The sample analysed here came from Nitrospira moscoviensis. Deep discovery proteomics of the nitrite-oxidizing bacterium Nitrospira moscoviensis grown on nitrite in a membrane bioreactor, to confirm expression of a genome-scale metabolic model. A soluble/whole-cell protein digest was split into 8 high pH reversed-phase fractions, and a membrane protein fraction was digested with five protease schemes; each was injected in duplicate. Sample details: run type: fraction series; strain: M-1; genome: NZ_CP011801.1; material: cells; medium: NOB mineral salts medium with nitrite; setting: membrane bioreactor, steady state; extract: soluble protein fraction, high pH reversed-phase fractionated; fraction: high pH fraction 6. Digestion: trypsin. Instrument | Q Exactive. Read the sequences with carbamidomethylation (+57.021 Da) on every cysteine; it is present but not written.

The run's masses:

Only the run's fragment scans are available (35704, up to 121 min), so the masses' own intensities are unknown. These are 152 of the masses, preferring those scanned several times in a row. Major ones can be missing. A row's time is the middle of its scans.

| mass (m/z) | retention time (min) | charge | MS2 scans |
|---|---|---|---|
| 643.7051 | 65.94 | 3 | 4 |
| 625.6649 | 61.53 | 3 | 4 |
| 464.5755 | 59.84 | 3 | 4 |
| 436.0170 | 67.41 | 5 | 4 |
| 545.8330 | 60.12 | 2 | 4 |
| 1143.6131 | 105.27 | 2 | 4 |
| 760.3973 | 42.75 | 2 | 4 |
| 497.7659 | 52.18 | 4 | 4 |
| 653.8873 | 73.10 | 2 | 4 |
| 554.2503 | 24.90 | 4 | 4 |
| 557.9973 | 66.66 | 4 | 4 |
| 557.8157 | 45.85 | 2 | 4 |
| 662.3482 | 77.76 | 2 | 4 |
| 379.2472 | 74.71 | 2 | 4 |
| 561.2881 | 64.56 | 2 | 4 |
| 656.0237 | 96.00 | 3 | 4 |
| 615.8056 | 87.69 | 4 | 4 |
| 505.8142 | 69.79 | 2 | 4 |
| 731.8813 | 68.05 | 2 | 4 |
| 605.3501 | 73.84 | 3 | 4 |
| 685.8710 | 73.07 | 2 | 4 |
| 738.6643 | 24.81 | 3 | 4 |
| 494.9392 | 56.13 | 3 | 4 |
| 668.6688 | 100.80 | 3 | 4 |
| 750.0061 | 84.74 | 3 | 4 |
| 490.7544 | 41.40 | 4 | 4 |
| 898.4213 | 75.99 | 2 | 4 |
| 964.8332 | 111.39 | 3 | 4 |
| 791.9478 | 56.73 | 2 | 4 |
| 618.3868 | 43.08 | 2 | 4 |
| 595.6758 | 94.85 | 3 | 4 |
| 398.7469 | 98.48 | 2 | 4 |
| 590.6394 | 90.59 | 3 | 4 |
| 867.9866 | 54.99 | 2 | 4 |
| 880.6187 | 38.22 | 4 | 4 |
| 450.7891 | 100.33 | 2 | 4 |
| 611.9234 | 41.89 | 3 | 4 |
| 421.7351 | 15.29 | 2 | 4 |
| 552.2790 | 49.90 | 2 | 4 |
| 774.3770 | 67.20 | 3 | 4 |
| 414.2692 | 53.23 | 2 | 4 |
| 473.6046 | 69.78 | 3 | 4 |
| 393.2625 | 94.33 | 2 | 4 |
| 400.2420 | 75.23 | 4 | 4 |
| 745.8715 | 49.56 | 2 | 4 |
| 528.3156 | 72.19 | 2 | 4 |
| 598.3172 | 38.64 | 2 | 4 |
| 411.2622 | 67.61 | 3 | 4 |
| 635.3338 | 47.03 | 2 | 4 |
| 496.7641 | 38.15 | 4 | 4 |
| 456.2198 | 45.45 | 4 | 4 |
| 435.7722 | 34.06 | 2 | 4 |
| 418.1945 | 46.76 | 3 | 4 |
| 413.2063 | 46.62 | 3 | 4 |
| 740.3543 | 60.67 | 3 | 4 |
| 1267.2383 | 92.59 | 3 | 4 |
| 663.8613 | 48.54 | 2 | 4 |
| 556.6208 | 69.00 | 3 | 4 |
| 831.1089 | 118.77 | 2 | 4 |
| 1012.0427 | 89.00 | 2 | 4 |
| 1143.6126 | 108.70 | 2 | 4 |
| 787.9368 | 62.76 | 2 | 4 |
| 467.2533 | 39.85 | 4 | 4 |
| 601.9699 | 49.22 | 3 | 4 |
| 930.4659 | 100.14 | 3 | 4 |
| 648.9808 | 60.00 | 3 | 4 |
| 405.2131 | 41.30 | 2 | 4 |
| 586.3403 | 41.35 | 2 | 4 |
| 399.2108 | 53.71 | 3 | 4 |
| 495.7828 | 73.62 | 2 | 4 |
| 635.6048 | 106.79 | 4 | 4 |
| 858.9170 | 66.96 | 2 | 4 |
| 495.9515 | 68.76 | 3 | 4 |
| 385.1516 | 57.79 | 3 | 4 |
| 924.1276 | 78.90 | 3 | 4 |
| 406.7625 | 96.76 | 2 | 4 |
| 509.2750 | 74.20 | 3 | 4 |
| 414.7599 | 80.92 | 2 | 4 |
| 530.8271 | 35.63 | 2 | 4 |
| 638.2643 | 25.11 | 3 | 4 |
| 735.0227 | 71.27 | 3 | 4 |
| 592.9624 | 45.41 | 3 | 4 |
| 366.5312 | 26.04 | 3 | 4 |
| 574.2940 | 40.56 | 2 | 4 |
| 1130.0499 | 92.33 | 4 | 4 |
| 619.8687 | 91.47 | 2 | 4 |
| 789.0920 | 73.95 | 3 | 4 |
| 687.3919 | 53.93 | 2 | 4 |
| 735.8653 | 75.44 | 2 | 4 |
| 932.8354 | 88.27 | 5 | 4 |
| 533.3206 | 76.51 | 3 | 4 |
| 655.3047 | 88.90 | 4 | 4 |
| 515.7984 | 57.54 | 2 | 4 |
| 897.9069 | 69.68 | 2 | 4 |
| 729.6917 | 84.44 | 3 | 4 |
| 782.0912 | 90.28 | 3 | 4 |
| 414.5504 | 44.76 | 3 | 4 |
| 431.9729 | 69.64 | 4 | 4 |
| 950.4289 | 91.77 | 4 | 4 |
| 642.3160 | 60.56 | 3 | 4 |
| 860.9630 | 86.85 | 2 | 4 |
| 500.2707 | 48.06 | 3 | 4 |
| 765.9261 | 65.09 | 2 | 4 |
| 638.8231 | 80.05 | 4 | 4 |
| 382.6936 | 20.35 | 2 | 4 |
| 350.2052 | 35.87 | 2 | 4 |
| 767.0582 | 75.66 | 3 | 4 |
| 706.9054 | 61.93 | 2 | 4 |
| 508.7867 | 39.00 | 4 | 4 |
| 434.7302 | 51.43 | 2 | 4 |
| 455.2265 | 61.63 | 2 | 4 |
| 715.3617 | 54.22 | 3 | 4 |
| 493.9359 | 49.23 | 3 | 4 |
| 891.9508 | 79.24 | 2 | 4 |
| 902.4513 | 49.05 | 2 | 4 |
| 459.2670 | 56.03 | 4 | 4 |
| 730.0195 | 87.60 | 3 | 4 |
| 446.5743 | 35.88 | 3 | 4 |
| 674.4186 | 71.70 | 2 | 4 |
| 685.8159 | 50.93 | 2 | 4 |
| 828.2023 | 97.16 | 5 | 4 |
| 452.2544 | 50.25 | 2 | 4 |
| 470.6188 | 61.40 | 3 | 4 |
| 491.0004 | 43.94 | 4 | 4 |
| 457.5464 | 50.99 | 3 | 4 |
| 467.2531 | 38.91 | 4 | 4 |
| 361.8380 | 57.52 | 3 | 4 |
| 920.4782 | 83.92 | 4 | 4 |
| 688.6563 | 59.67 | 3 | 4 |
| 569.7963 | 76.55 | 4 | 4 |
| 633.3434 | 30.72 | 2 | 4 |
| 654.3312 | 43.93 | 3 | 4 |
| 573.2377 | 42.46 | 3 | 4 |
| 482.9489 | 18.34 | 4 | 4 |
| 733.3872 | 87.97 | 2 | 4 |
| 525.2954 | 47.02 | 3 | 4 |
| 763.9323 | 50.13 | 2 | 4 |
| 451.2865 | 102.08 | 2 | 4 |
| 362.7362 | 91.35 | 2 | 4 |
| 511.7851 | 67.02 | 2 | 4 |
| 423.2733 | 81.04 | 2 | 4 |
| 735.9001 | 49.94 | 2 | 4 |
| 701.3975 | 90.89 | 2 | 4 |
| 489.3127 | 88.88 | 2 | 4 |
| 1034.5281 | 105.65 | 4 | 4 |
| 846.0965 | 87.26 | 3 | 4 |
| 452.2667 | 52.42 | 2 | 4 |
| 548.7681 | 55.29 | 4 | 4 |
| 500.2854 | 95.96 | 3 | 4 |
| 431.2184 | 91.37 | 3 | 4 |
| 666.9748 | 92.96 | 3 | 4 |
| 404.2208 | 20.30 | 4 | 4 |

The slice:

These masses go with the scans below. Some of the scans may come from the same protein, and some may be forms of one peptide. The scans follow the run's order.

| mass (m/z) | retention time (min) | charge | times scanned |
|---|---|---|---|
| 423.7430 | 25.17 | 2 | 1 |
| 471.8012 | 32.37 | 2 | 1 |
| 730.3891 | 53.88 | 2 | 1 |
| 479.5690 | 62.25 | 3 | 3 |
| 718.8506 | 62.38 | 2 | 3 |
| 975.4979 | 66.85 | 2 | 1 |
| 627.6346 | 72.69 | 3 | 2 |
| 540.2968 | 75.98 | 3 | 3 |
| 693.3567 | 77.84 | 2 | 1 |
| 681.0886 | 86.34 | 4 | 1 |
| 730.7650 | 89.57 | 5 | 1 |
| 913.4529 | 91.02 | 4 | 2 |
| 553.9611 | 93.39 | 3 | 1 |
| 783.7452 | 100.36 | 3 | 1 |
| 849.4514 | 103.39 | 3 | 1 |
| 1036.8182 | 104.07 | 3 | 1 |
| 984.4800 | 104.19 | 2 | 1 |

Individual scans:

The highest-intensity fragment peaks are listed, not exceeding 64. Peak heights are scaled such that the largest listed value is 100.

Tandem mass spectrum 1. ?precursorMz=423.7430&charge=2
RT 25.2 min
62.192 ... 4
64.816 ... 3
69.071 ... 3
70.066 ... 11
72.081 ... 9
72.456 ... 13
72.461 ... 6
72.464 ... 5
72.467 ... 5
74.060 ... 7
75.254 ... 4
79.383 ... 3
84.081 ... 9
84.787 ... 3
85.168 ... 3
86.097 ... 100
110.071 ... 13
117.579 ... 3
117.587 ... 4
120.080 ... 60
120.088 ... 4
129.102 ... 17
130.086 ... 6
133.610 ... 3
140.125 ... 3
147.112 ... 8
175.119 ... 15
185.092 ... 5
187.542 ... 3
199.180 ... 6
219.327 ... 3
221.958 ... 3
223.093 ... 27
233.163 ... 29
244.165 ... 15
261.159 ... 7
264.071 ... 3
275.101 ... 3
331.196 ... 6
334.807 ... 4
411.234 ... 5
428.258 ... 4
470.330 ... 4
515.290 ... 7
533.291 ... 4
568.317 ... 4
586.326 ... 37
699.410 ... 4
Fragment annotation:
* 70.066 = immonium P
* 86.097 = immonium L/I
* 120.080 = immonium F
* 175.119 = y(1)
* 185.092 = internal SP
* 233.163 = a(2)
* 261.159 = b(2)
* 411.234 = y(3)-NH3
* 428.258 = y(3)
* 515.290 = y(4)
* 568.317 = y(5)-H2O
* 586.326 = y(5)
* 699.410 = y(6)
Candidate: FLASPK[+27.9949]R (0.90)
Protein: Putative Ferredoxin-NADP(+) reductase (NITMOv2_2087, A0A0K2GCC5)

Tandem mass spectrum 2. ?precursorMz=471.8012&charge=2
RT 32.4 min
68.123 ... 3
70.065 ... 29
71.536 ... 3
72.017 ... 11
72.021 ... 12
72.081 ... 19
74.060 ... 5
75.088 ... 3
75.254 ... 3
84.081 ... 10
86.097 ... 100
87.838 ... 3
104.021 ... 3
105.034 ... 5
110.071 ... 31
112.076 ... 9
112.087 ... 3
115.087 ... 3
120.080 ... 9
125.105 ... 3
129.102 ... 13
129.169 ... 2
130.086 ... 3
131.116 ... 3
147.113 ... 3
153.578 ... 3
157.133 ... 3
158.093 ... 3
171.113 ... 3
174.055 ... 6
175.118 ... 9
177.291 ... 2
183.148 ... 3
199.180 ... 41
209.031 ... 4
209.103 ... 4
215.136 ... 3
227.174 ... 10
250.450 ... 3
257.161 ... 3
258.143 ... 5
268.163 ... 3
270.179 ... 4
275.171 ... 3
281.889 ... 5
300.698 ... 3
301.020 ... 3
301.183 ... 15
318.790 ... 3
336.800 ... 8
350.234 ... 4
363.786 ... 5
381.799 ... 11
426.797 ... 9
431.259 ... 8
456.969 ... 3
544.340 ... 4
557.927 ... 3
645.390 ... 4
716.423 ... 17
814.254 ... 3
Fragment annotation:
* 74.060 = immonium T
* 84.081 = immonium K-NH3
* 86.097 = immonium L/I
* 129.102 = y(1)-H2O
* 130.086 = y(1)-NH3
* 147.113 = y(1)
* 199.180 = a(2)
* 227.174 = b(2)
* 257.161 = y(2)-H2O
* 258.143 = y(2)-NH3
* 275.171 = y(2)
* 431.259 = y(3)
* 544.340 = y(4)
* 645.390 = y(5)
* 716.423 = y(6)
Candidate: LLATLK[+27.9949]QK (0.75)
Protein: Putative Ferredoxin-NADP(+) reductase (NITMOv2_2087, A0A0K2GCC5), if the peptide is right

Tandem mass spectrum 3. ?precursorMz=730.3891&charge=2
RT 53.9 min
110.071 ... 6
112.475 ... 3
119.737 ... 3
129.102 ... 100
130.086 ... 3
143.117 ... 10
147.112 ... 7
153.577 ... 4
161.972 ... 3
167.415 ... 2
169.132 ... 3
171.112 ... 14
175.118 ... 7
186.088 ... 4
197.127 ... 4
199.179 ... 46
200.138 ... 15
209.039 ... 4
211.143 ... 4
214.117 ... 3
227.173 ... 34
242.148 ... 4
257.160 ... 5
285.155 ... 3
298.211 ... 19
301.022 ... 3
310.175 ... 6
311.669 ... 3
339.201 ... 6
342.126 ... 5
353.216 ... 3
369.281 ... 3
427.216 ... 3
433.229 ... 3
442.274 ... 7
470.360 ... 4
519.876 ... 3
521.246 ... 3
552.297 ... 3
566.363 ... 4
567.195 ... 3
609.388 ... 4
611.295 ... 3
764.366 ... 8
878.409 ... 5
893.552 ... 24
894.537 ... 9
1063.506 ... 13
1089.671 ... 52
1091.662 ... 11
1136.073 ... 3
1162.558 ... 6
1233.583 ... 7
Fragment annotation:
* 129.102 = y(1)-H2O
* 130.086 = y(1)-NH3
* 147.112 = y(1)
* 199.179 = a(2)
* 227.173 = b(2)
* 285.155 = internal VGQ
* 298.211 = b(3)
* 310.175 = y(2)
* 342.126 = internal PDE
* 552.297 = y(4)
* 764.366 = y(6)
* 878.409 = y(7)
* 1063.506 = y(9)
* 1162.558 = y(10)
* 1233.583 = y(11)
Candidate: LIAVGQNPDEIYK (0.99)
Protein: Putative Ferredoxin-NADP(+) reductase (NITMOv2_2087, A0A0K2GCC5)

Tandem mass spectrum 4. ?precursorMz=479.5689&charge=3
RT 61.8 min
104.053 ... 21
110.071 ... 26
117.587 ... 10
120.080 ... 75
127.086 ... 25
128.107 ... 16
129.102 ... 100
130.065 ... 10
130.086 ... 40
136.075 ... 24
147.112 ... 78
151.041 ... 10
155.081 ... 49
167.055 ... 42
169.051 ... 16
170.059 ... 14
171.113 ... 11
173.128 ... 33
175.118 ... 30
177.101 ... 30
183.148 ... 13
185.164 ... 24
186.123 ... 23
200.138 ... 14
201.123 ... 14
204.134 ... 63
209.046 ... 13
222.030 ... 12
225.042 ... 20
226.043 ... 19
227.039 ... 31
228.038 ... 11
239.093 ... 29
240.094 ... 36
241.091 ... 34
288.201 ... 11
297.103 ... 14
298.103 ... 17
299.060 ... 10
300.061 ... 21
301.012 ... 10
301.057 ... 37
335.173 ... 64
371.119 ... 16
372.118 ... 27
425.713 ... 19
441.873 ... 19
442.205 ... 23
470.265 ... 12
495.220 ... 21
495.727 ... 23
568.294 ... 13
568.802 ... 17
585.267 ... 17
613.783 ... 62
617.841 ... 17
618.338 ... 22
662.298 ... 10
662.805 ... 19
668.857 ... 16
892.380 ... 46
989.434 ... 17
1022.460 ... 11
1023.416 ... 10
Fragment annotation:
* 104.053 = immonium M
* 120.080 = immonium F
* 129.102 = y(1)-H2O
* 130.086 = y(1)-NH3
* 147.112 = y(1)
* 183.148 = a(2)
* 186.123 = y(2)-H2O
* 204.134 = y(2)
* 335.173 = y(3)
* 425.713 = y(7)²⁺
* 441.873 = y(12)³⁺
* 442.205 = y(12)³⁺+i
* 585.267 = y(10)²⁺
* 613.783 = y(11)²⁺
* 662.298 = y(12)²⁺
* 1022.460 = y(9)
Candidate: LPGFGDRPFDMGK (0.99)
Protein: Putative Ferredoxin-NADP(+) reductase (NITMOv2_2087, A0A0K2GCC5)

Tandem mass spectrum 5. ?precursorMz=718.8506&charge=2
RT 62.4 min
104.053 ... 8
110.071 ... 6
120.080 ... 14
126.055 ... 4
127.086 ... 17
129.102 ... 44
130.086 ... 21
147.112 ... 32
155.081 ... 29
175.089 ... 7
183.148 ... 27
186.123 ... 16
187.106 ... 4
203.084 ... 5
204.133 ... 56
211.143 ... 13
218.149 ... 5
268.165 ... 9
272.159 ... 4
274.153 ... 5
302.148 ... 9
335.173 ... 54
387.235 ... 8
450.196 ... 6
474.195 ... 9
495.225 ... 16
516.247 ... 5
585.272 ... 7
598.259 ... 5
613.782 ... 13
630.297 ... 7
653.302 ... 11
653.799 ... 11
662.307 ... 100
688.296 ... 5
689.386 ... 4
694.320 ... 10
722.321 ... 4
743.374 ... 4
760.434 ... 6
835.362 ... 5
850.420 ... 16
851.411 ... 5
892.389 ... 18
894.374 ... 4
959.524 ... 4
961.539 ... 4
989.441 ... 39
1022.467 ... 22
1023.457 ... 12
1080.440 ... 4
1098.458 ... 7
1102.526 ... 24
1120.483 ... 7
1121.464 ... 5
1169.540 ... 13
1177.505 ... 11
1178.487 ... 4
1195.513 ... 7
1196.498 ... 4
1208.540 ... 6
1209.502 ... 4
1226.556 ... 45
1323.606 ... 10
Same neutral mass as scan 4, at another charge. The peaks in common include scan 4's y(1), y(2), y(3), y(9), y(10)²⁺, y(11)²⁺ and y(12)²⁺.
Fragment annotation:
* 104.053 = immonium M
* 120.080 = immonium F
* 127.086 = internal PG-CO
* 129.102 = y(1)-H2O
* 130.086 = y(1)-NH3
* 147.112 = y(1)
* 155.081 = internal PG
* 183.148 = a(2)
* 186.123 = y(2)-H2O
* 187.106 = y(2)-NH3
* 204.133 = y(2)
* 211.143 = b(2)
* 268.165 = b(3)
* 302.148 = internal PGF
* 335.173 = y(3)
* 450.196 = y(4)
* 474.195 = internal PGFGD
* 585.272 = y(10)²⁺
* 613.782 = y(11)²⁺
* 630.297 = internal PGFGDR
* 653.302 = y(12)-H2O²⁺
* 653.799 = y(12)-NH3²⁺
* 662.307 = y(12)²⁺
* 694.320 = y(6)
* 743.374 = b(7)
* 850.420 = y(7)
* 1022.467 = y(9)
* 1102.526 = b(10)
* 1169.540 = y(10)
* 1208.540 = y(11)-H2O
* 1226.556 = y(11)
* 1323.606 = y(12)
Candidate: LPGFGDRPFDMGK (0.99)
Protein: Putative Ferredoxin-NADP(+) reductase (NITMOv2_2087, A0A0K2GCC5)

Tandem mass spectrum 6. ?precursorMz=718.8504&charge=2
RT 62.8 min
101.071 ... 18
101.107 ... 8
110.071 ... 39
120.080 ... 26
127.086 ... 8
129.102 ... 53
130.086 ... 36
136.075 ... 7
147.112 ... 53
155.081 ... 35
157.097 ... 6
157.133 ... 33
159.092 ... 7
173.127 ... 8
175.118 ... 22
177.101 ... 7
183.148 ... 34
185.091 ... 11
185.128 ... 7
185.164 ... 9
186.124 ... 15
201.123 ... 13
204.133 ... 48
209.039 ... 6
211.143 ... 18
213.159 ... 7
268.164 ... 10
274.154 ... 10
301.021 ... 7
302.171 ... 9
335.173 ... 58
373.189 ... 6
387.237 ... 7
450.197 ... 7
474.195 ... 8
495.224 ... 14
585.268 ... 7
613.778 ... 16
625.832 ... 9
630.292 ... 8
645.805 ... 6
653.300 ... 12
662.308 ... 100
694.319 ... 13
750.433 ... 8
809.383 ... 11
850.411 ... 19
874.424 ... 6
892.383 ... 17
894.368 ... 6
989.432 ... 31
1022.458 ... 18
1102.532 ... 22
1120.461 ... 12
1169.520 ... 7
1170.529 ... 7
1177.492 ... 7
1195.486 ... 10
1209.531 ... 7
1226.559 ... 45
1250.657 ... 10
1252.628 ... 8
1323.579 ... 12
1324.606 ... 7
The same precursor as scan 5 and at about the same time. Recurring here: scan 5's y(6), y(7), y(9), y(10), y(10)²⁺, y(11), y(11)²⁺ and y(12)²⁺.
Fragment annotation:
* 101.107 = immonium K
* 120.080 = immonium F
* 127.086 = internal PG-CO
* 129.102 = y(1)-H2O
* 130.086 = y(1)-NH3
* 147.112 = y(1)
* 155.081 = internal PG
* 183.148 = a(2)
* 186.124 = y(2)-H2O
* 204.133 = y(2)
* 211.143 = b(2)
* 268.164 = b(3)
* 335.173 = y(3)
* 450.197 = y(4)
* 474.195 = internal PGFGD
* 585.268 = y(10)²⁺
* 613.778 = y(11)²⁺
* 630.292 = internal PGFGDR
* 645.805 = b(12)²⁺
* 653.300 = y(12)-H2O²⁺
* 662.308 = y(12)²⁺
* 694.319 = y(6)
* 850.411 = y(7)
* 1022.458 = y(9)
* 1102.532 = b(10)
* 1169.520 = y(10)
* 1170.529 = y(10)+i
* 1209.531 = y(11)-NH3
* 1226.559 = y(11)
Candidate: LPGFGDRPFDMGK (0.99)
Protein: Putative Ferredoxin-NADP(+) reductase (NITMOv2_2087, A0A0K2GCC5)

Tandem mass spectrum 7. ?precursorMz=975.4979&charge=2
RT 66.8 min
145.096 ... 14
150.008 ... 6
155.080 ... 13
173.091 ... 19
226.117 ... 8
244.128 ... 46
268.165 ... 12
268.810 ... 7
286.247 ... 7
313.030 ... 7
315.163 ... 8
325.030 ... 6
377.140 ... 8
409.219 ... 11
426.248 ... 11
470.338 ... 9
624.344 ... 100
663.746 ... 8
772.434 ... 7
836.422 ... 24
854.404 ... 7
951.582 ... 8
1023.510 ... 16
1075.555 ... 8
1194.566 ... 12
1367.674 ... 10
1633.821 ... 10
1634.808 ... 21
Fragment annotation:
* 145.096 = a(2)
* 155.080 = b(2)-H2O
* 173.091 = b(2)
* 226.117 = b(3)-H2O
* 244.128 = b(3)
* 268.165 = internal PGL
* 315.163 = b(4)
* 409.219 = y(4)-NH3
* 426.248 = y(4)
* 624.344 = y(6)
* 836.422 = y(8)
* 1633.821 = y(16)
Candidate: TAAAPGLTATAWPDPTPGPR as its M+2 isotope (0.90)
Protein: Threonine 3-dehydrogenase, NAD(P)-binding (tdh, A0A0K2GJ09)

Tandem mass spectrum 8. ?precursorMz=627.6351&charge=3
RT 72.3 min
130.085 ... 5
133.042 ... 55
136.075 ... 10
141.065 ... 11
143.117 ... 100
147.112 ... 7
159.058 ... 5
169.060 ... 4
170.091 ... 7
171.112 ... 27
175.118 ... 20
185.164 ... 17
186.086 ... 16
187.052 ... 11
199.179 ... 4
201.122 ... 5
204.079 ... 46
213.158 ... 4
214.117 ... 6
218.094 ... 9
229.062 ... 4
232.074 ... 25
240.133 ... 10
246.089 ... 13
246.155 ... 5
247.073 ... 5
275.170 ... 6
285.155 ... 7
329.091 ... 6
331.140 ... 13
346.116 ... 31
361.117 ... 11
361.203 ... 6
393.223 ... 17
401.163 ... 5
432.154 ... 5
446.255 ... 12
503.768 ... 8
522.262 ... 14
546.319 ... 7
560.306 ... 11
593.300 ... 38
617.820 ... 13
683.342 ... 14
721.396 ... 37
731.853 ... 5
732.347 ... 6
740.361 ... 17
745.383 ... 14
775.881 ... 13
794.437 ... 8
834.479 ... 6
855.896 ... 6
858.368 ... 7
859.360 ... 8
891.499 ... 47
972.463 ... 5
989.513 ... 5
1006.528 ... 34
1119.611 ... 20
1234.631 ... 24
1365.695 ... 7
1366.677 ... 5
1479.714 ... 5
Fragment annotation:
* 133.042 = immonium C(cam)
* 143.117 = a(2)
* 171.112 = b(2)
* 175.118 = y(1)
* 186.086 = internal AN
* 204.079 = internal CA-CO
* 218.094 = internal NM-CO
* 232.074 = internal CA
* 246.089 = internal NM
* 246.155 = y(2)
* 247.073 = internal MD
* 331.140 = b(3)
* 346.116 = internal CAN
* 361.117 = internal NMD
* 361.203 = y(6)²⁺
* 393.223 = y(3)
* 401.163 = internal DLDG
* 432.154 = internal ANMD
* 446.255 = y(8)²⁺
* 503.768 = y(9)²⁺
* 522.262 = y(4)
* 560.306 = y(10)²⁺
* 593.300 = y(5)
* 617.820 = y(11)²⁺
* 683.342 = y(12)²⁺
* 721.396 = y(6)
* 731.853 = y(13)-NH3²⁺
* 740.361 = y(13)²⁺
* 775.881 = y(14)²⁺
* 834.479 = y(7)
* 855.896 = y(15)²⁺
* 891.499 = y(8)
* 1006.528 = y(9)
* 1119.611 = y(10)
* 1234.631 = y(11)
* 1479.714 = y(13)
Candidate: AVCANMDLDGIKAEFAR (0.99)
Protein: Putative Ferredoxin-NADP(+) reductase (NITMOv2_2087, A0A0K2GCC5)

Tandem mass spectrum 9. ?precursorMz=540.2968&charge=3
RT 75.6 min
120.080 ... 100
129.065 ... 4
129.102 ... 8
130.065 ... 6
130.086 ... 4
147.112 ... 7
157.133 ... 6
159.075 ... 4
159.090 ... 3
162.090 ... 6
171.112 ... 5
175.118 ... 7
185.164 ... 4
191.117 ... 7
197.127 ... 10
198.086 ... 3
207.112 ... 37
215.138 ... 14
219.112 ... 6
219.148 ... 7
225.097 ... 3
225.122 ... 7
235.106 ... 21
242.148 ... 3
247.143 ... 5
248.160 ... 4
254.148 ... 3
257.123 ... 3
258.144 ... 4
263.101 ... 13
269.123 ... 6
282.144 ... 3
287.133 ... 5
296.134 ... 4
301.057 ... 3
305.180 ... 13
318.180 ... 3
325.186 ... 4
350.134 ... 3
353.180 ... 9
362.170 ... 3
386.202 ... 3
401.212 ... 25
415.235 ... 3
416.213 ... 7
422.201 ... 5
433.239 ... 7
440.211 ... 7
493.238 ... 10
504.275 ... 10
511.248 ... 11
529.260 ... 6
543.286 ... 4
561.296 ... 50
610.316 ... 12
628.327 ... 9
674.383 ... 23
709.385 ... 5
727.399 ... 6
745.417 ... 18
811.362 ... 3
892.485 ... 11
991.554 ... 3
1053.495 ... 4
Fragment annotation:
* 120.080 = immonium F
* 129.065 = internal GA
* 129.102 = y(1)-H2O
* 130.086 = y(1)-NH3
* 147.112 = y(1)
* 159.075 = internal AS
* 171.112 = internal LG
* 191.117 = internal FA-CO
* 215.138 = a(2)
* 219.112 = internal FA
* 219.148 = internal VF-CO
* 225.122 = b(2)-H2O
* 242.148 = internal LGA
* 247.143 = internal VF
* 248.160 = y(2)
* 257.123 = internal GAQ
* 258.144 = internal SAV
* 269.123 = internal QGT-H2O
* 282.144 = b(3)-H2O
* 287.133 = internal QGT
* 305.180 = y(3)
* 318.180 = internal VFA
* 353.180 = b(4)-H2O
* 416.213 = y(4)-NH3
* 433.239 = y(4)
* 440.211 = b(5)-H2O
* 504.275 = y(5)
* 511.248 = b(6)-H2O
* 529.260 = b(6)
* 543.286 = y(6)-H2O
* 561.296 = y(6)
* 610.316 = b(7)-H2O
* 628.327 = b(7)
* 674.383 = y(7)
* 709.385 = b(8)-H2O
* 727.399 = b(8)
* 745.417 = y(8)
* 892.485 = y(9)
* 991.554 = y(10)
Candidate: ELGASAVVFAIGAQGTK (0.99)
Protein: Putative Ferredoxin-NADP(+) reductase (NITMOv2_2087, A0A0K2GCC5)
Probably mixed in: SFDFVIASHVLEHSADPER/4 at m/z 539.76, with y(1) 175.118, b(2) 235.106, b(3) 350.134, y(3) 401.212, y(7) 811.362, y(9) 1053.495

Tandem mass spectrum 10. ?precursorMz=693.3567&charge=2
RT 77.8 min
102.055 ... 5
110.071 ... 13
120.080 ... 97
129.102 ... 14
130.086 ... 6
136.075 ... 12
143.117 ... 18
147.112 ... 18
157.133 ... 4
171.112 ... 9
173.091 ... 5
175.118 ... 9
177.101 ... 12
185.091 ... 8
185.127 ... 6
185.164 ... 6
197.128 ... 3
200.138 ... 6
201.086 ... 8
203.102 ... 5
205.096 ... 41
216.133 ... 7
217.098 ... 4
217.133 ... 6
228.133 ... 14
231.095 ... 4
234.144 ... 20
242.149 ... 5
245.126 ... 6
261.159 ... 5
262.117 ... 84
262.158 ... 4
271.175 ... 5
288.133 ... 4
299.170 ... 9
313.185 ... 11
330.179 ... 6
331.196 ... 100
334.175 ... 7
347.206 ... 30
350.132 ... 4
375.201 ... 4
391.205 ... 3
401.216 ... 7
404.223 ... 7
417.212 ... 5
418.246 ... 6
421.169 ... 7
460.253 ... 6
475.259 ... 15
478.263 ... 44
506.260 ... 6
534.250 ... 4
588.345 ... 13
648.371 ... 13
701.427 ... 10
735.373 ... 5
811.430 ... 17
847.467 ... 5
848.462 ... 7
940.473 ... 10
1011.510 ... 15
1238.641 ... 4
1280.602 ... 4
Fragment annotation:
* 102.055 = immonium E
* 120.080 = immonium F
* 129.102 = y(1)-H2O
* 130.086 = y(1)-NH3
* 136.075 = immonium Y
* 143.117 = internal GL-CO
* 147.112 = y(1)
* 157.133 = internal LA-CO
* 171.112 = internal GL
* 173.091 = internal AE-CO
* 177.101 = a(2)
* 185.091 = internal PS
* 185.127 = internal LA
* 201.086 = internal AE
* 205.096 = b(2)
* 216.133 = y(2)-H2O
* 217.133 = internal FP-CO
* 228.133 = internal GGL
* 234.144 = y(2)
* 242.149 = internal GLA
* 245.126 = internal FP
* 261.159 = internal IF
* 262.117 = b(3)
* 299.170 = internal GGLA
* 313.185 = y(3)-H2O
* 331.196 = y(3)
* 334.175 = internal YGI
* 347.206 = a(4)
* 350.132 = internal EYG
* 375.201 = b(4)
* 421.169 = internal AEYG
* 460.253 = y(4)-H2O
* 478.263 = y(4)
* 506.260 = y(9)²⁺
* 648.371 = y(6)
* 811.430 = y(7)
* 940.473 = y(8)
* 1011.510 = y(9)
* 1238.641 = y(12)
Candidate: FGGLAEYGIFPSK (0.99)
Protein: Putative Ferredoxin-NADP(+) reductase (NITMOv2_2087, A0A0K2GCC5)

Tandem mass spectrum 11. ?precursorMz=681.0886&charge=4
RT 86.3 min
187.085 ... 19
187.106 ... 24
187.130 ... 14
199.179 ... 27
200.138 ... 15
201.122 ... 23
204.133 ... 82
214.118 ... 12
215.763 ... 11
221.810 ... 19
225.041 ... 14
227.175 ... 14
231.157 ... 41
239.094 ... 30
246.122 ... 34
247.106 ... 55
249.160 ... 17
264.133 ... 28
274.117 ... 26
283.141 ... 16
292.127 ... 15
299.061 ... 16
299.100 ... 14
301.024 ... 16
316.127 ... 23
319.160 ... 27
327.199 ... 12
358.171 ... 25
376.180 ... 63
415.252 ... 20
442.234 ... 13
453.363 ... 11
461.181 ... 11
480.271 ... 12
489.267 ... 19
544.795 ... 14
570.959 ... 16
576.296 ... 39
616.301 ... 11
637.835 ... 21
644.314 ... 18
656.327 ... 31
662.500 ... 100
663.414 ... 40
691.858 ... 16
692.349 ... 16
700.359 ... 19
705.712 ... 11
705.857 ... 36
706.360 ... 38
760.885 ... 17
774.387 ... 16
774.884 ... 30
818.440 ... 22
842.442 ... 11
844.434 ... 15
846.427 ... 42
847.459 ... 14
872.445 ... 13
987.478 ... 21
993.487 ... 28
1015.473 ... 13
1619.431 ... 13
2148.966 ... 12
Fragment annotation:
* 187.106 = y(2)-NH3
* 204.133 = y(2)
* 264.133 = a(2)
* 274.117 = b(2)-H2O
* 292.127 = b(2)
* 319.160 = y(3)
* 358.171 = y(4)-H2O
* 376.180 = y(4)
* 461.181 = b(3)-NH3
* 489.267 = y(5)
* 576.296 = y(6)
* 656.327 = b(10)-H2O²⁺
* 705.712 = y(19)³⁺
* 705.857 = b(11)-H2O²⁺
* 706.360 = b(11)-NH3²⁺
* 774.387 = b(12)-H2O²⁺
* 774.884 = b(12)-NH3²⁺
* 846.427 = y(9)
* 993.487 = y(10)
* 1015.473 = b(16)-NH3²⁺
Candidate: QYWELLERPNVHYFGNVSIGN[+0.9840]GK (0.90)
Protein: Putative Ferredoxin-NADP(+) reductase (NITMOv2_2087, A0A0K2GCC5)

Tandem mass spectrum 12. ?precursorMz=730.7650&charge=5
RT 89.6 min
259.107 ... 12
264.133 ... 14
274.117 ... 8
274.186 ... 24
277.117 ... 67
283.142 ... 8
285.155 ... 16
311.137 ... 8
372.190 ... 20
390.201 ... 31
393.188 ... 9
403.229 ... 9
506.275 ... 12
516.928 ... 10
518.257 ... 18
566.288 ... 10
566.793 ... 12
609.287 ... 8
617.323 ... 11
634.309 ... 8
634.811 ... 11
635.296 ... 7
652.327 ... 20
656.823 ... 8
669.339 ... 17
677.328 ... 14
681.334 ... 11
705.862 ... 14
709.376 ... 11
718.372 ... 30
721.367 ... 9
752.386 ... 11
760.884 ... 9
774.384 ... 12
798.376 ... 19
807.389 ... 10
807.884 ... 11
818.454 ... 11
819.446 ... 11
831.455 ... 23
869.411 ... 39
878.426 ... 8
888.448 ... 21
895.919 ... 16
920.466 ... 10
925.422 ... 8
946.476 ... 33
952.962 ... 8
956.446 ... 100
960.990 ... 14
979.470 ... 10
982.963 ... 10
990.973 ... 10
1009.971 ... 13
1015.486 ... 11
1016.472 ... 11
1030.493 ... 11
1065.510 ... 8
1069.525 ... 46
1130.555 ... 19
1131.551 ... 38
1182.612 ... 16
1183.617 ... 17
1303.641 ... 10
Fragment annotation:
* 264.133 = a(2)
* 274.117 = b(2)-H2O
* 274.186 = y(2)
* 403.229 = y(3)
* 518.257 = y(4)
* 617.323 = y(5)
* 652.327 = y(12)²⁺
* 656.823 = b(10)-NH3²⁺
* 705.862 = b(11)-H2O²⁺
* 718.372 = y(6)
* 752.386 = y(14)²⁺
* 774.384 = b(12)-H2O²⁺
* 831.455 = y(7)
* 946.476 = y(8)
* 960.990 = y(18)²⁺
* 1015.486 = b(16)-NH3²⁺
* 1303.641 = y(12)
Candidate: QYWELLERPNVHYFGNVSIGN[+0.9840]GKDLTVDEVR as its M+1 isotope (0.90)
Protein: Putative Ferredoxin-NADP(+) reductase (NITMOv2_2087, A0A0K2GCC5)

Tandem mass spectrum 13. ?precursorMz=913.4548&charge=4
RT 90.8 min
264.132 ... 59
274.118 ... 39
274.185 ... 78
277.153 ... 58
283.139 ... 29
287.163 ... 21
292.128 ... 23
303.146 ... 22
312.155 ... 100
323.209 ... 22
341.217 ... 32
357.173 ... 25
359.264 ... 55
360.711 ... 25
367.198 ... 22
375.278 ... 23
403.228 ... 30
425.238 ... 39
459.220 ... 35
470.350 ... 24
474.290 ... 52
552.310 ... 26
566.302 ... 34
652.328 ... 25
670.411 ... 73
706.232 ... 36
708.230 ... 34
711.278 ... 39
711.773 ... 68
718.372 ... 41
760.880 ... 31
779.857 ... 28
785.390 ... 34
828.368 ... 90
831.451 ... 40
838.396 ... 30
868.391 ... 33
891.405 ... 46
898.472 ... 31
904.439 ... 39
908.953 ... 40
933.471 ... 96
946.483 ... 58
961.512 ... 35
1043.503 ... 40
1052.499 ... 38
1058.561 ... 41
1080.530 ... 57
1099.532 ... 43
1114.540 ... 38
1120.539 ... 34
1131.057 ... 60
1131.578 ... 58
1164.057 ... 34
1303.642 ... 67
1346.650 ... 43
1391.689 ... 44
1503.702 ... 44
Fragment annotation:
* 264.132 = a(2)
* 274.118 = b(2)-H2O
* 274.185 = y(2)
* 292.128 = b(2)
* 403.228 = y(3)
* 566.302 = y(10)²⁺
* 652.328 = y(12)²⁺
* 718.372 = y(6)
* 831.451 = y(7)
* 946.483 = y(8)
* 1131.578 = y(10)
* 1303.642 = y(12)
Candidate: QYWELLERPNVHYFGNVSIGN[+0.9840]GKDLTVDEVR as its M+2 isotope (0.90)
Protein: Putative Ferredoxin-NADP(+) reductase (NITMOv2_2087, A0A0K2GCC5)

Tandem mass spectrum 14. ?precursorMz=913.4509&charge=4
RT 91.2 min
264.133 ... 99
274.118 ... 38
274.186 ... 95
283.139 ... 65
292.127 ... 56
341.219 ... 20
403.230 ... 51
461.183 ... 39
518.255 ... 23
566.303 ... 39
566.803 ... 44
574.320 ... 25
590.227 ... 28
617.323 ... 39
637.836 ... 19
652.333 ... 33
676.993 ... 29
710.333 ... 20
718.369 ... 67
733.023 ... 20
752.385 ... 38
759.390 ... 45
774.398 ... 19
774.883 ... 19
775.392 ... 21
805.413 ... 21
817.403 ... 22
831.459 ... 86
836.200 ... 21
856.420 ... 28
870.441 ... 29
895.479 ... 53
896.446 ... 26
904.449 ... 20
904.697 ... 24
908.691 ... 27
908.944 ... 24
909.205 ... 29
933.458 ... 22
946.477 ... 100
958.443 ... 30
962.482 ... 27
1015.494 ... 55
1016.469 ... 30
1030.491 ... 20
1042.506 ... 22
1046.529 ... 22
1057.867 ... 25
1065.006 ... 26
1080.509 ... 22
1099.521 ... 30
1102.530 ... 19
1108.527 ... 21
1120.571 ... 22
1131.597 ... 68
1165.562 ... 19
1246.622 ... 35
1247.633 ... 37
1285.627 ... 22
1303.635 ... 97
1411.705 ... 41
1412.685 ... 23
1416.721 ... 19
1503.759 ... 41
Fragment annotation:
* 264.133 = a(2)
* 274.118 = b(2)-H2O
* 274.186 = y(2)
* 292.127 = b(2)
* 403.230 = y(3)
* 461.183 = b(3)-NH3
* 518.255 = y(4)
* 566.303 = y(10)²⁺
* 566.803 = y(10)²⁺+i
* 590.227 = b(4)-NH3
* 617.323 = y(5)
* 652.333 = y(12)²⁺
* 718.369 = y(6)
* 752.385 = y(14)²⁺
* 774.398 = b(12)-H2O²⁺
* 774.883 = b(12)-NH3²⁺
* 831.459 = y(7)
* 856.420 = b(13)-NH3²⁺
* 896.446 = y(24)³⁺
* 908.691 = p-NH3⁴⁺
* 908.944 = p-NH3⁴⁺+i
* 946.477 = y(8)
* 958.443 = b(15)-NH3²⁺
* 1042.506 = y(19)²⁺
* 1057.867 = y(28)³⁺
* 1065.006 = b(17)-NH3²⁺
* 1102.530 = y(20)-NH3²⁺
* 1108.527 = b(18)-NH3²⁺
* 1131.597 = y(10)
* 1246.622 = y(11)
* 1247.633 = y(11)+i
* 1285.627 = y(12)-H2O
* 1303.635 = y(12)
* 1411.705 = b(11)-NH3
* 1416.721 = y(13)
* 1503.759 = y(14)
Candidate: QYWELLERPNVHYFGNVSIGN[+0.9840]GKDLTVDEVR as its M+2 isotope (0.90)
Protein: Putative Ferredoxin-NADP(+) reductase (NITMOv2_2087, A0A0K2GCC5)

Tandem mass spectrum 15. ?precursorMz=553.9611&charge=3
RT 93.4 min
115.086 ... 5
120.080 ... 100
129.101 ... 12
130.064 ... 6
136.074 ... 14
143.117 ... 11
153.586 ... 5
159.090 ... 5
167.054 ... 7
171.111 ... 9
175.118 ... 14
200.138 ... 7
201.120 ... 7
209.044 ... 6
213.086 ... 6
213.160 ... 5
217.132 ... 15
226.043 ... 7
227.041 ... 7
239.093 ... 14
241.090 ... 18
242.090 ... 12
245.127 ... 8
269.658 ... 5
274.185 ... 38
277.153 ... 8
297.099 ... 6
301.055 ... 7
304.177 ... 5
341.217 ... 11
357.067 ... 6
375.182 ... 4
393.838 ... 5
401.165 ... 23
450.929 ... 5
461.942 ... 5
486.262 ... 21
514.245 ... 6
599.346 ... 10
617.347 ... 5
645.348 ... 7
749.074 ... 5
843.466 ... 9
Fragment annotation:
* 120.080 = immonium F
* 143.117 = a(2)
* 171.111 = b(2)
* 175.118 = y(1)
* 213.086 = internal PD
* 217.132 = internal PF-CO
* 245.127 = internal PF
* 274.185 = y(2)
* 486.262 = y(4)
* 599.346 = y(5)
* 843.466 = y(7)
Candidate: VAIAEGFEPFLPDVR (0.90)
Protein: Lipoprotein (NITMOv2_1960, A0A0K2GCQ6)

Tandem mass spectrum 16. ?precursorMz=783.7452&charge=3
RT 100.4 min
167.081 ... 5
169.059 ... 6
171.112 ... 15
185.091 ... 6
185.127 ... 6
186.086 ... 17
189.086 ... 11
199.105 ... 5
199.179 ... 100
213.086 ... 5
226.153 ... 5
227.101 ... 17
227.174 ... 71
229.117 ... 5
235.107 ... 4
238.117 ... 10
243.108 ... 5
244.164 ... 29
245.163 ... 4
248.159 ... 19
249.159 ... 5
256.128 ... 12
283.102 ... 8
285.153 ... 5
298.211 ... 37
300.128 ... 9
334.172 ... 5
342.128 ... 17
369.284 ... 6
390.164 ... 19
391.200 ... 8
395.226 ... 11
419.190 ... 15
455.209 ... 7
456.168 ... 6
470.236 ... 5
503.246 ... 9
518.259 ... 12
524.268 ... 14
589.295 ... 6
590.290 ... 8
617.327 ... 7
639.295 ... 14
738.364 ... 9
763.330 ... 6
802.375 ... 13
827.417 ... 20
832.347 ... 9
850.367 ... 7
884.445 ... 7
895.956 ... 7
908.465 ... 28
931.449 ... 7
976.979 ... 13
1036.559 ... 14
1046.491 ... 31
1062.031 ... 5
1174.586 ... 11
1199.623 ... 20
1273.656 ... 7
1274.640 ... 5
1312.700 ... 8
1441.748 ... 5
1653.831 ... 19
Compared with scan 3, this peptide measures about 889.45 Da heavier. Recurring here: that scan's b(2) and b(3). Shifted by that mass: that scan's y(1) to 1036.559 (y(9) here), y(2) to 1199.623 (y(10) here), y(6) to 1653.831 (y(14) here).
Fragment annotation:
* 171.112 = internal AV
* 185.091 = internal PD-CO
* 185.127 = internal IA
* 186.086 = internal GQ
* 199.179 = a(2)
* 213.086 = internal PD
* 227.174 = b(2)
* 243.108 = internal QN
* 248.159 = y(2)
* 285.153 = internal VGQ
* 298.211 = b(3)
* 300.128 = internal GQN
* 342.128 = internal PDE
* 395.226 = y(3)
* 455.209 = internal PDEI
* 456.168 = internal NPDE
* 524.268 = y(4)
* 639.295 = y(5)
* 738.364 = y(6)
* 827.417 = y(14)²⁺
* 884.445 = y(15)²⁺
* 976.979 = y(17)²⁺
* 1036.559 = y(9)
* 1062.031 = y(19)²⁺
* 1199.623 = y(10)
* 1312.700 = y(11)
* 1441.748 = b(13)
* 1653.831 = y(14)
Candidate: LIAVGQNPDEIYKGLVDEFTK (0.99)
Protein: Putative Ferredoxin-NADP(+) reductase (NITMOv2_2087, A0A0K2GCC5)

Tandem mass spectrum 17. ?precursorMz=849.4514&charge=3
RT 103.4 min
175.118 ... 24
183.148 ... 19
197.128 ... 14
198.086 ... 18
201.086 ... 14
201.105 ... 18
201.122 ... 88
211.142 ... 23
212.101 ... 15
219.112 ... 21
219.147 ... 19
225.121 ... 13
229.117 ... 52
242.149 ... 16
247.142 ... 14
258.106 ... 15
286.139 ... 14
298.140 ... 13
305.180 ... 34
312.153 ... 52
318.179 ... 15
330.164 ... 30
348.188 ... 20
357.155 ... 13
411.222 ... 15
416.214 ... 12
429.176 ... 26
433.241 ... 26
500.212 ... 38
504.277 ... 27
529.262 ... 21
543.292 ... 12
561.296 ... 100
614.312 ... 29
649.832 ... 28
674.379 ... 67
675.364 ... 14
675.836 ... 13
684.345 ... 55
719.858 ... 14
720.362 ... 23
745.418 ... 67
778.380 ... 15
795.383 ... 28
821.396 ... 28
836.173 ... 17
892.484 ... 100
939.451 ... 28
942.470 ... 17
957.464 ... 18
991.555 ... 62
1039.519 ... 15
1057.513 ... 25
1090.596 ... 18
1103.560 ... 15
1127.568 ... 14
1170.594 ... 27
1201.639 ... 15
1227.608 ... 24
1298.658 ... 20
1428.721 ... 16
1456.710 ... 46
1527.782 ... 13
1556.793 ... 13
Compared with scan 9, the neutral mass is about 927.46 Da heavier. The peaks in common include scan 9's y(3), y(4), y(5), y(6), y(7), y(8), y(9) and y(10). Moved by the same mass: scan 9's b(6) to 1456.710 (b(14) here).
Fragment annotation:
* 201.122 = a(2)
* 219.112 = internal FA
* 219.147 = internal VF-CO
* 229.117 = b(2)
* 242.149 = internal LGA
* 247.142 = internal VF
* 305.180 = y(3)
* 312.153 = b(3)-H2O
* 318.179 = internal VFA
* 330.164 = b(3)
* 411.222 = b(4)-H2O
* 416.214 = y(4)-NH3
* 433.241 = y(4)
* 504.277 = y(5)
* 529.262 = b(9)²⁺
* 543.292 = y(6)-H2O
* 561.296 = y(6)
* 614.312 = b(11)²⁺
* 649.832 = b(12)²⁺
* 674.379 = y(7)
* 684.345 = b(13)-H2O²⁺
* 719.858 = b(14)-H2O²⁺
* 720.362 = b(14)-NH3²⁺
* 745.418 = y(8)
* 892.484 = y(9)
* 991.555 = y(10)
* 1057.513 = b(9)
* 1170.594 = b(10)
* 1227.608 = b(11)
* 1298.658 = b(12)
* 1428.721 = a(14)
* 1456.710 = b(14)
Candidate: DLTVDEVRELGASAVVFAIGAQGTK (0.99)
Protein: Putative Ferredoxin-NADP(+) reductase (NITMOv2_2087, A0A0K2GCC5)

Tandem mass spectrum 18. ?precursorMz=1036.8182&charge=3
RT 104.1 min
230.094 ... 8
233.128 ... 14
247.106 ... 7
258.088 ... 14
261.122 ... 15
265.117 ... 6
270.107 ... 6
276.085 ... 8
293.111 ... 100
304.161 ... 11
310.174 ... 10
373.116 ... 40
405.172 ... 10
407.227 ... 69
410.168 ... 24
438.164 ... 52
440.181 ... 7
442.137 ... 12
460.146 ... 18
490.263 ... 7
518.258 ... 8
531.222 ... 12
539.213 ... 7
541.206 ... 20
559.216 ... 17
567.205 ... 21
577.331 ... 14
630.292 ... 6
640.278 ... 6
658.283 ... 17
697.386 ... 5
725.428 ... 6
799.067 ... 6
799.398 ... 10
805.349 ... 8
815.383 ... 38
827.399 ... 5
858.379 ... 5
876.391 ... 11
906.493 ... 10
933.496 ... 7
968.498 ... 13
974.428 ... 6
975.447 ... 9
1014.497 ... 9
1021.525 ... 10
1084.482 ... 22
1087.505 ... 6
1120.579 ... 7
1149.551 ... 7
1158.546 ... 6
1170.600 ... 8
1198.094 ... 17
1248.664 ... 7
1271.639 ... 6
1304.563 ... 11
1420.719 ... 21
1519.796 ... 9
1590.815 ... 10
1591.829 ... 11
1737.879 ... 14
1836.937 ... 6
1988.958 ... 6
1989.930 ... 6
Fragment annotation:
* 247.106 = a(2)
* 310.174 = y(2)
* 373.116 = internal PCD
* 407.227 = y(3)
* 410.168 = a(3)
* 438.164 = b(3)
* 440.181 = internal YEF
* 460.146 = internal PCDS
* 539.213 = a(4)
* 559.216 = internal PCDSV
* 567.205 = b(4)
* 577.331 = y(5)
* 658.283 = internal PCDSVV
* 906.493 = y(8)
* 1021.525 = y(9)
* 1120.579 = y(10)
* 1149.551 = y(21)²⁺
* 1198.094 = y(22)²⁺
* 1248.664 = y(11)
* 1271.639 = y(23)²⁺
* 1420.719 = y(13)
* 1519.796 = y(14)
* 1590.815 = y(15)
* 1591.829 = y(15)+i
* 1737.879 = y(16)
* 1836.937 = y(17)
Candidate: [-17.0265]-QYYEFPCDSVVFAVGDKVDETVGLPYK (0.99)
Protein: Putative Ferredoxin-NADP(+) reductase (NITMOv2_2087, A0A0K2GCC5)

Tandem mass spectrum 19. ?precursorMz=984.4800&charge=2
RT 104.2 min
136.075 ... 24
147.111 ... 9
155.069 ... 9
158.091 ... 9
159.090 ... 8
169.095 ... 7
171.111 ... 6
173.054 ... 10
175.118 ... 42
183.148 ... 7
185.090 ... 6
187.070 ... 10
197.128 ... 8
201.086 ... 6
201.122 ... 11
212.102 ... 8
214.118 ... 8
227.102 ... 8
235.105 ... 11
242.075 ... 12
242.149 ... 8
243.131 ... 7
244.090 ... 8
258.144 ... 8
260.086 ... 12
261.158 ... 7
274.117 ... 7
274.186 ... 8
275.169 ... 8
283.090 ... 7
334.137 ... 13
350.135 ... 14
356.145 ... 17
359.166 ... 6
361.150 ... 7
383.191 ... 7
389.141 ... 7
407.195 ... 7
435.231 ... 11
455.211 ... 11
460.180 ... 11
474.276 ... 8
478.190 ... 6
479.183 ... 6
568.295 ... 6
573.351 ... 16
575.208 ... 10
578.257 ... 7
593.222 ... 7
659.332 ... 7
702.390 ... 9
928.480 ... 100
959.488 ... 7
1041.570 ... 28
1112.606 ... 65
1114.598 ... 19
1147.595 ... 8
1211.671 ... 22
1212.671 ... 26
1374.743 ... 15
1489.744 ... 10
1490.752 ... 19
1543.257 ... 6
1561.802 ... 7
Fragment annotation:
* 136.075 = immonium Y
* 158.091 = y(1)-NH3
* 159.090 = immonium W
* 171.111 = internal VA
* 173.054 = b(2)
* 175.118 = y(1)
* 187.070 = internal AD
* 227.102 = internal PE
* 235.105 = internal SF
* 242.075 = b(3)-H2O
* 260.086 = b(3)
* 334.137 = internal FAD
* 350.135 = internal ADY
* 356.145 = internal PEE
* 389.141 = b(4)-H2O
* 455.211 = internal PEEV
* 460.180 = b(5)-H2O
* 474.276 = y(3)
* 478.190 = b(5)
* 568.295 = internal PEEVL
* 573.351 = y(4)
* 575.208 = b(6)-H2O
* 593.222 = b(6)
* 702.390 = y(5)
* 928.480 = y(7)
* 1041.570 = y(8)
* 1112.606 = y(9)
* 1211.671 = y(10)
* 1212.671 = y(10)+i
* 1374.743 = y(11)
* 1489.744 = y(12)
* 1490.752 = y(12)+i
Candidate: DGSFADYVALPEEVLWR as its M+1 isotope (0.99)
Protein: Threonine 3-dehydrogenase, NAD(P)-binding (tdh, A0A0K2GJ09)

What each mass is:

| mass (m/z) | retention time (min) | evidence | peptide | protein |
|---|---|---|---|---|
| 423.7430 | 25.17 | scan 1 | FLASPK[+27.9949]R | Putative Ferredoxin-NADP(+) reductase (A0A0K2GCC5) |
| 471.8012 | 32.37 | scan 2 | LLATLK[+27.9949]QK (uncertain) | Putative Ferredoxin-NADP(+) reductase (A0A0K2GCC5), if the peptide is right |
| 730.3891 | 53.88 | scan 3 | LIAVGQNPDEIYK | Putative Ferredoxin-NADP(+) reductase (A0A0K2GCC5) |
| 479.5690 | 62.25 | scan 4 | LPGFGDRPFDMGK | Putative Ferredoxin-NADP(+) reductase (A0A0K2GCC5) |
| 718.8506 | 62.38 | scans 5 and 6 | LPGFGDRPFDMGK | Putative Ferredoxin-NADP(+) reductase (A0A0K2GCC5) |
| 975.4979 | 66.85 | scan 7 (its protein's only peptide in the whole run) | TAAAPGLTATAWPDPTPGPR as its M+2 isotope | tdh (rests on one peptide) |
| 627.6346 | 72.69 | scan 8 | AVCANMDLDGIKAEFAR | Putative Ferredoxin-NADP(+) reductase (A0A0K2GCC5) |
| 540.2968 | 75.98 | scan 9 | ELGASAVVFAIGAQGTK | Putative Ferredoxin-NADP(+) reductase (A0A0K2GCC5) |
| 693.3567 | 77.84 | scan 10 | FGGLAEYGIFPSK | Putative Ferredoxin-NADP(+) reductase (A0A0K2GCC5) |
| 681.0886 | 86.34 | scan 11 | QYWELLERPNVHYFGNVSIGN[+0.9840]GK | Putative Ferredoxin-NADP(+) reductase (A0A0K2GCC5) |
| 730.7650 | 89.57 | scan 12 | QYWELLERPNVHYFGNVSIGN[+0.9840]GKDLTVDEVR as its M+1 isotope | Putative Ferredoxin-NADP(+) reductase (A0A0K2GCC5) |
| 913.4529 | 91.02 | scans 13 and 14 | QYWELLERPNVHYFGNVSIGN[+0.9840]GKDLTVDEVR as its M+2 isotope | Putative Ferredoxin-NADP(+) reductase (A0A0K2GCC5) |
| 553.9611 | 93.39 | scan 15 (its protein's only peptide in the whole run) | VAIAEGFEPFLPDVR | Lipoprotein (A0A0K2GCQ6) (rests on one peptide) |
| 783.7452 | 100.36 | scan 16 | LIAVGQNPDEIYKGLVDEFTK | Putative Ferredoxin-NADP(+) reductase (A0A0K2GCC5) |
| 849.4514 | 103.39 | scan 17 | DLTVDEVRELGASAVVFAIGAQGTK | Putative Ferredoxin-NADP(+) reductase (A0A0K2GCC5) |
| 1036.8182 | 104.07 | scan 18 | [-17.0265]-QYYEFPCDSVVFAVGDKVDETVGLPYK | Putative Ferredoxin-NADP(+) reductase (A0A0K2GCC5) |
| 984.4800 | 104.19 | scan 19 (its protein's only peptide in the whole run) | DGSFADYVALPEEVLWR as its M+1 isotope | tdh (rests on one peptide) |

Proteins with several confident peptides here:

- Scans 1, 3, 4, 5, 6, 8, 9, 10, 11, 12, 13, 14, 16, 17 and 18: 11 peptides of Putative Ferredoxin-NADP(+) reductase (NITMOv2_2087, A0A0K2GCC5). These scans cover residues 41-53, 63-110, 135-147, 194-210, 215-235, 249-255 and 288-314 of its 450 residues. Scan 2 may belong here too.
- Scans 7 and 19: 2 peptides of Threonine 3-dehydrogenase, NAD(P)-binding (tdh, A0A0K2GJ09). These scans cover residues 7-26 and 118-134 of its 344 residues.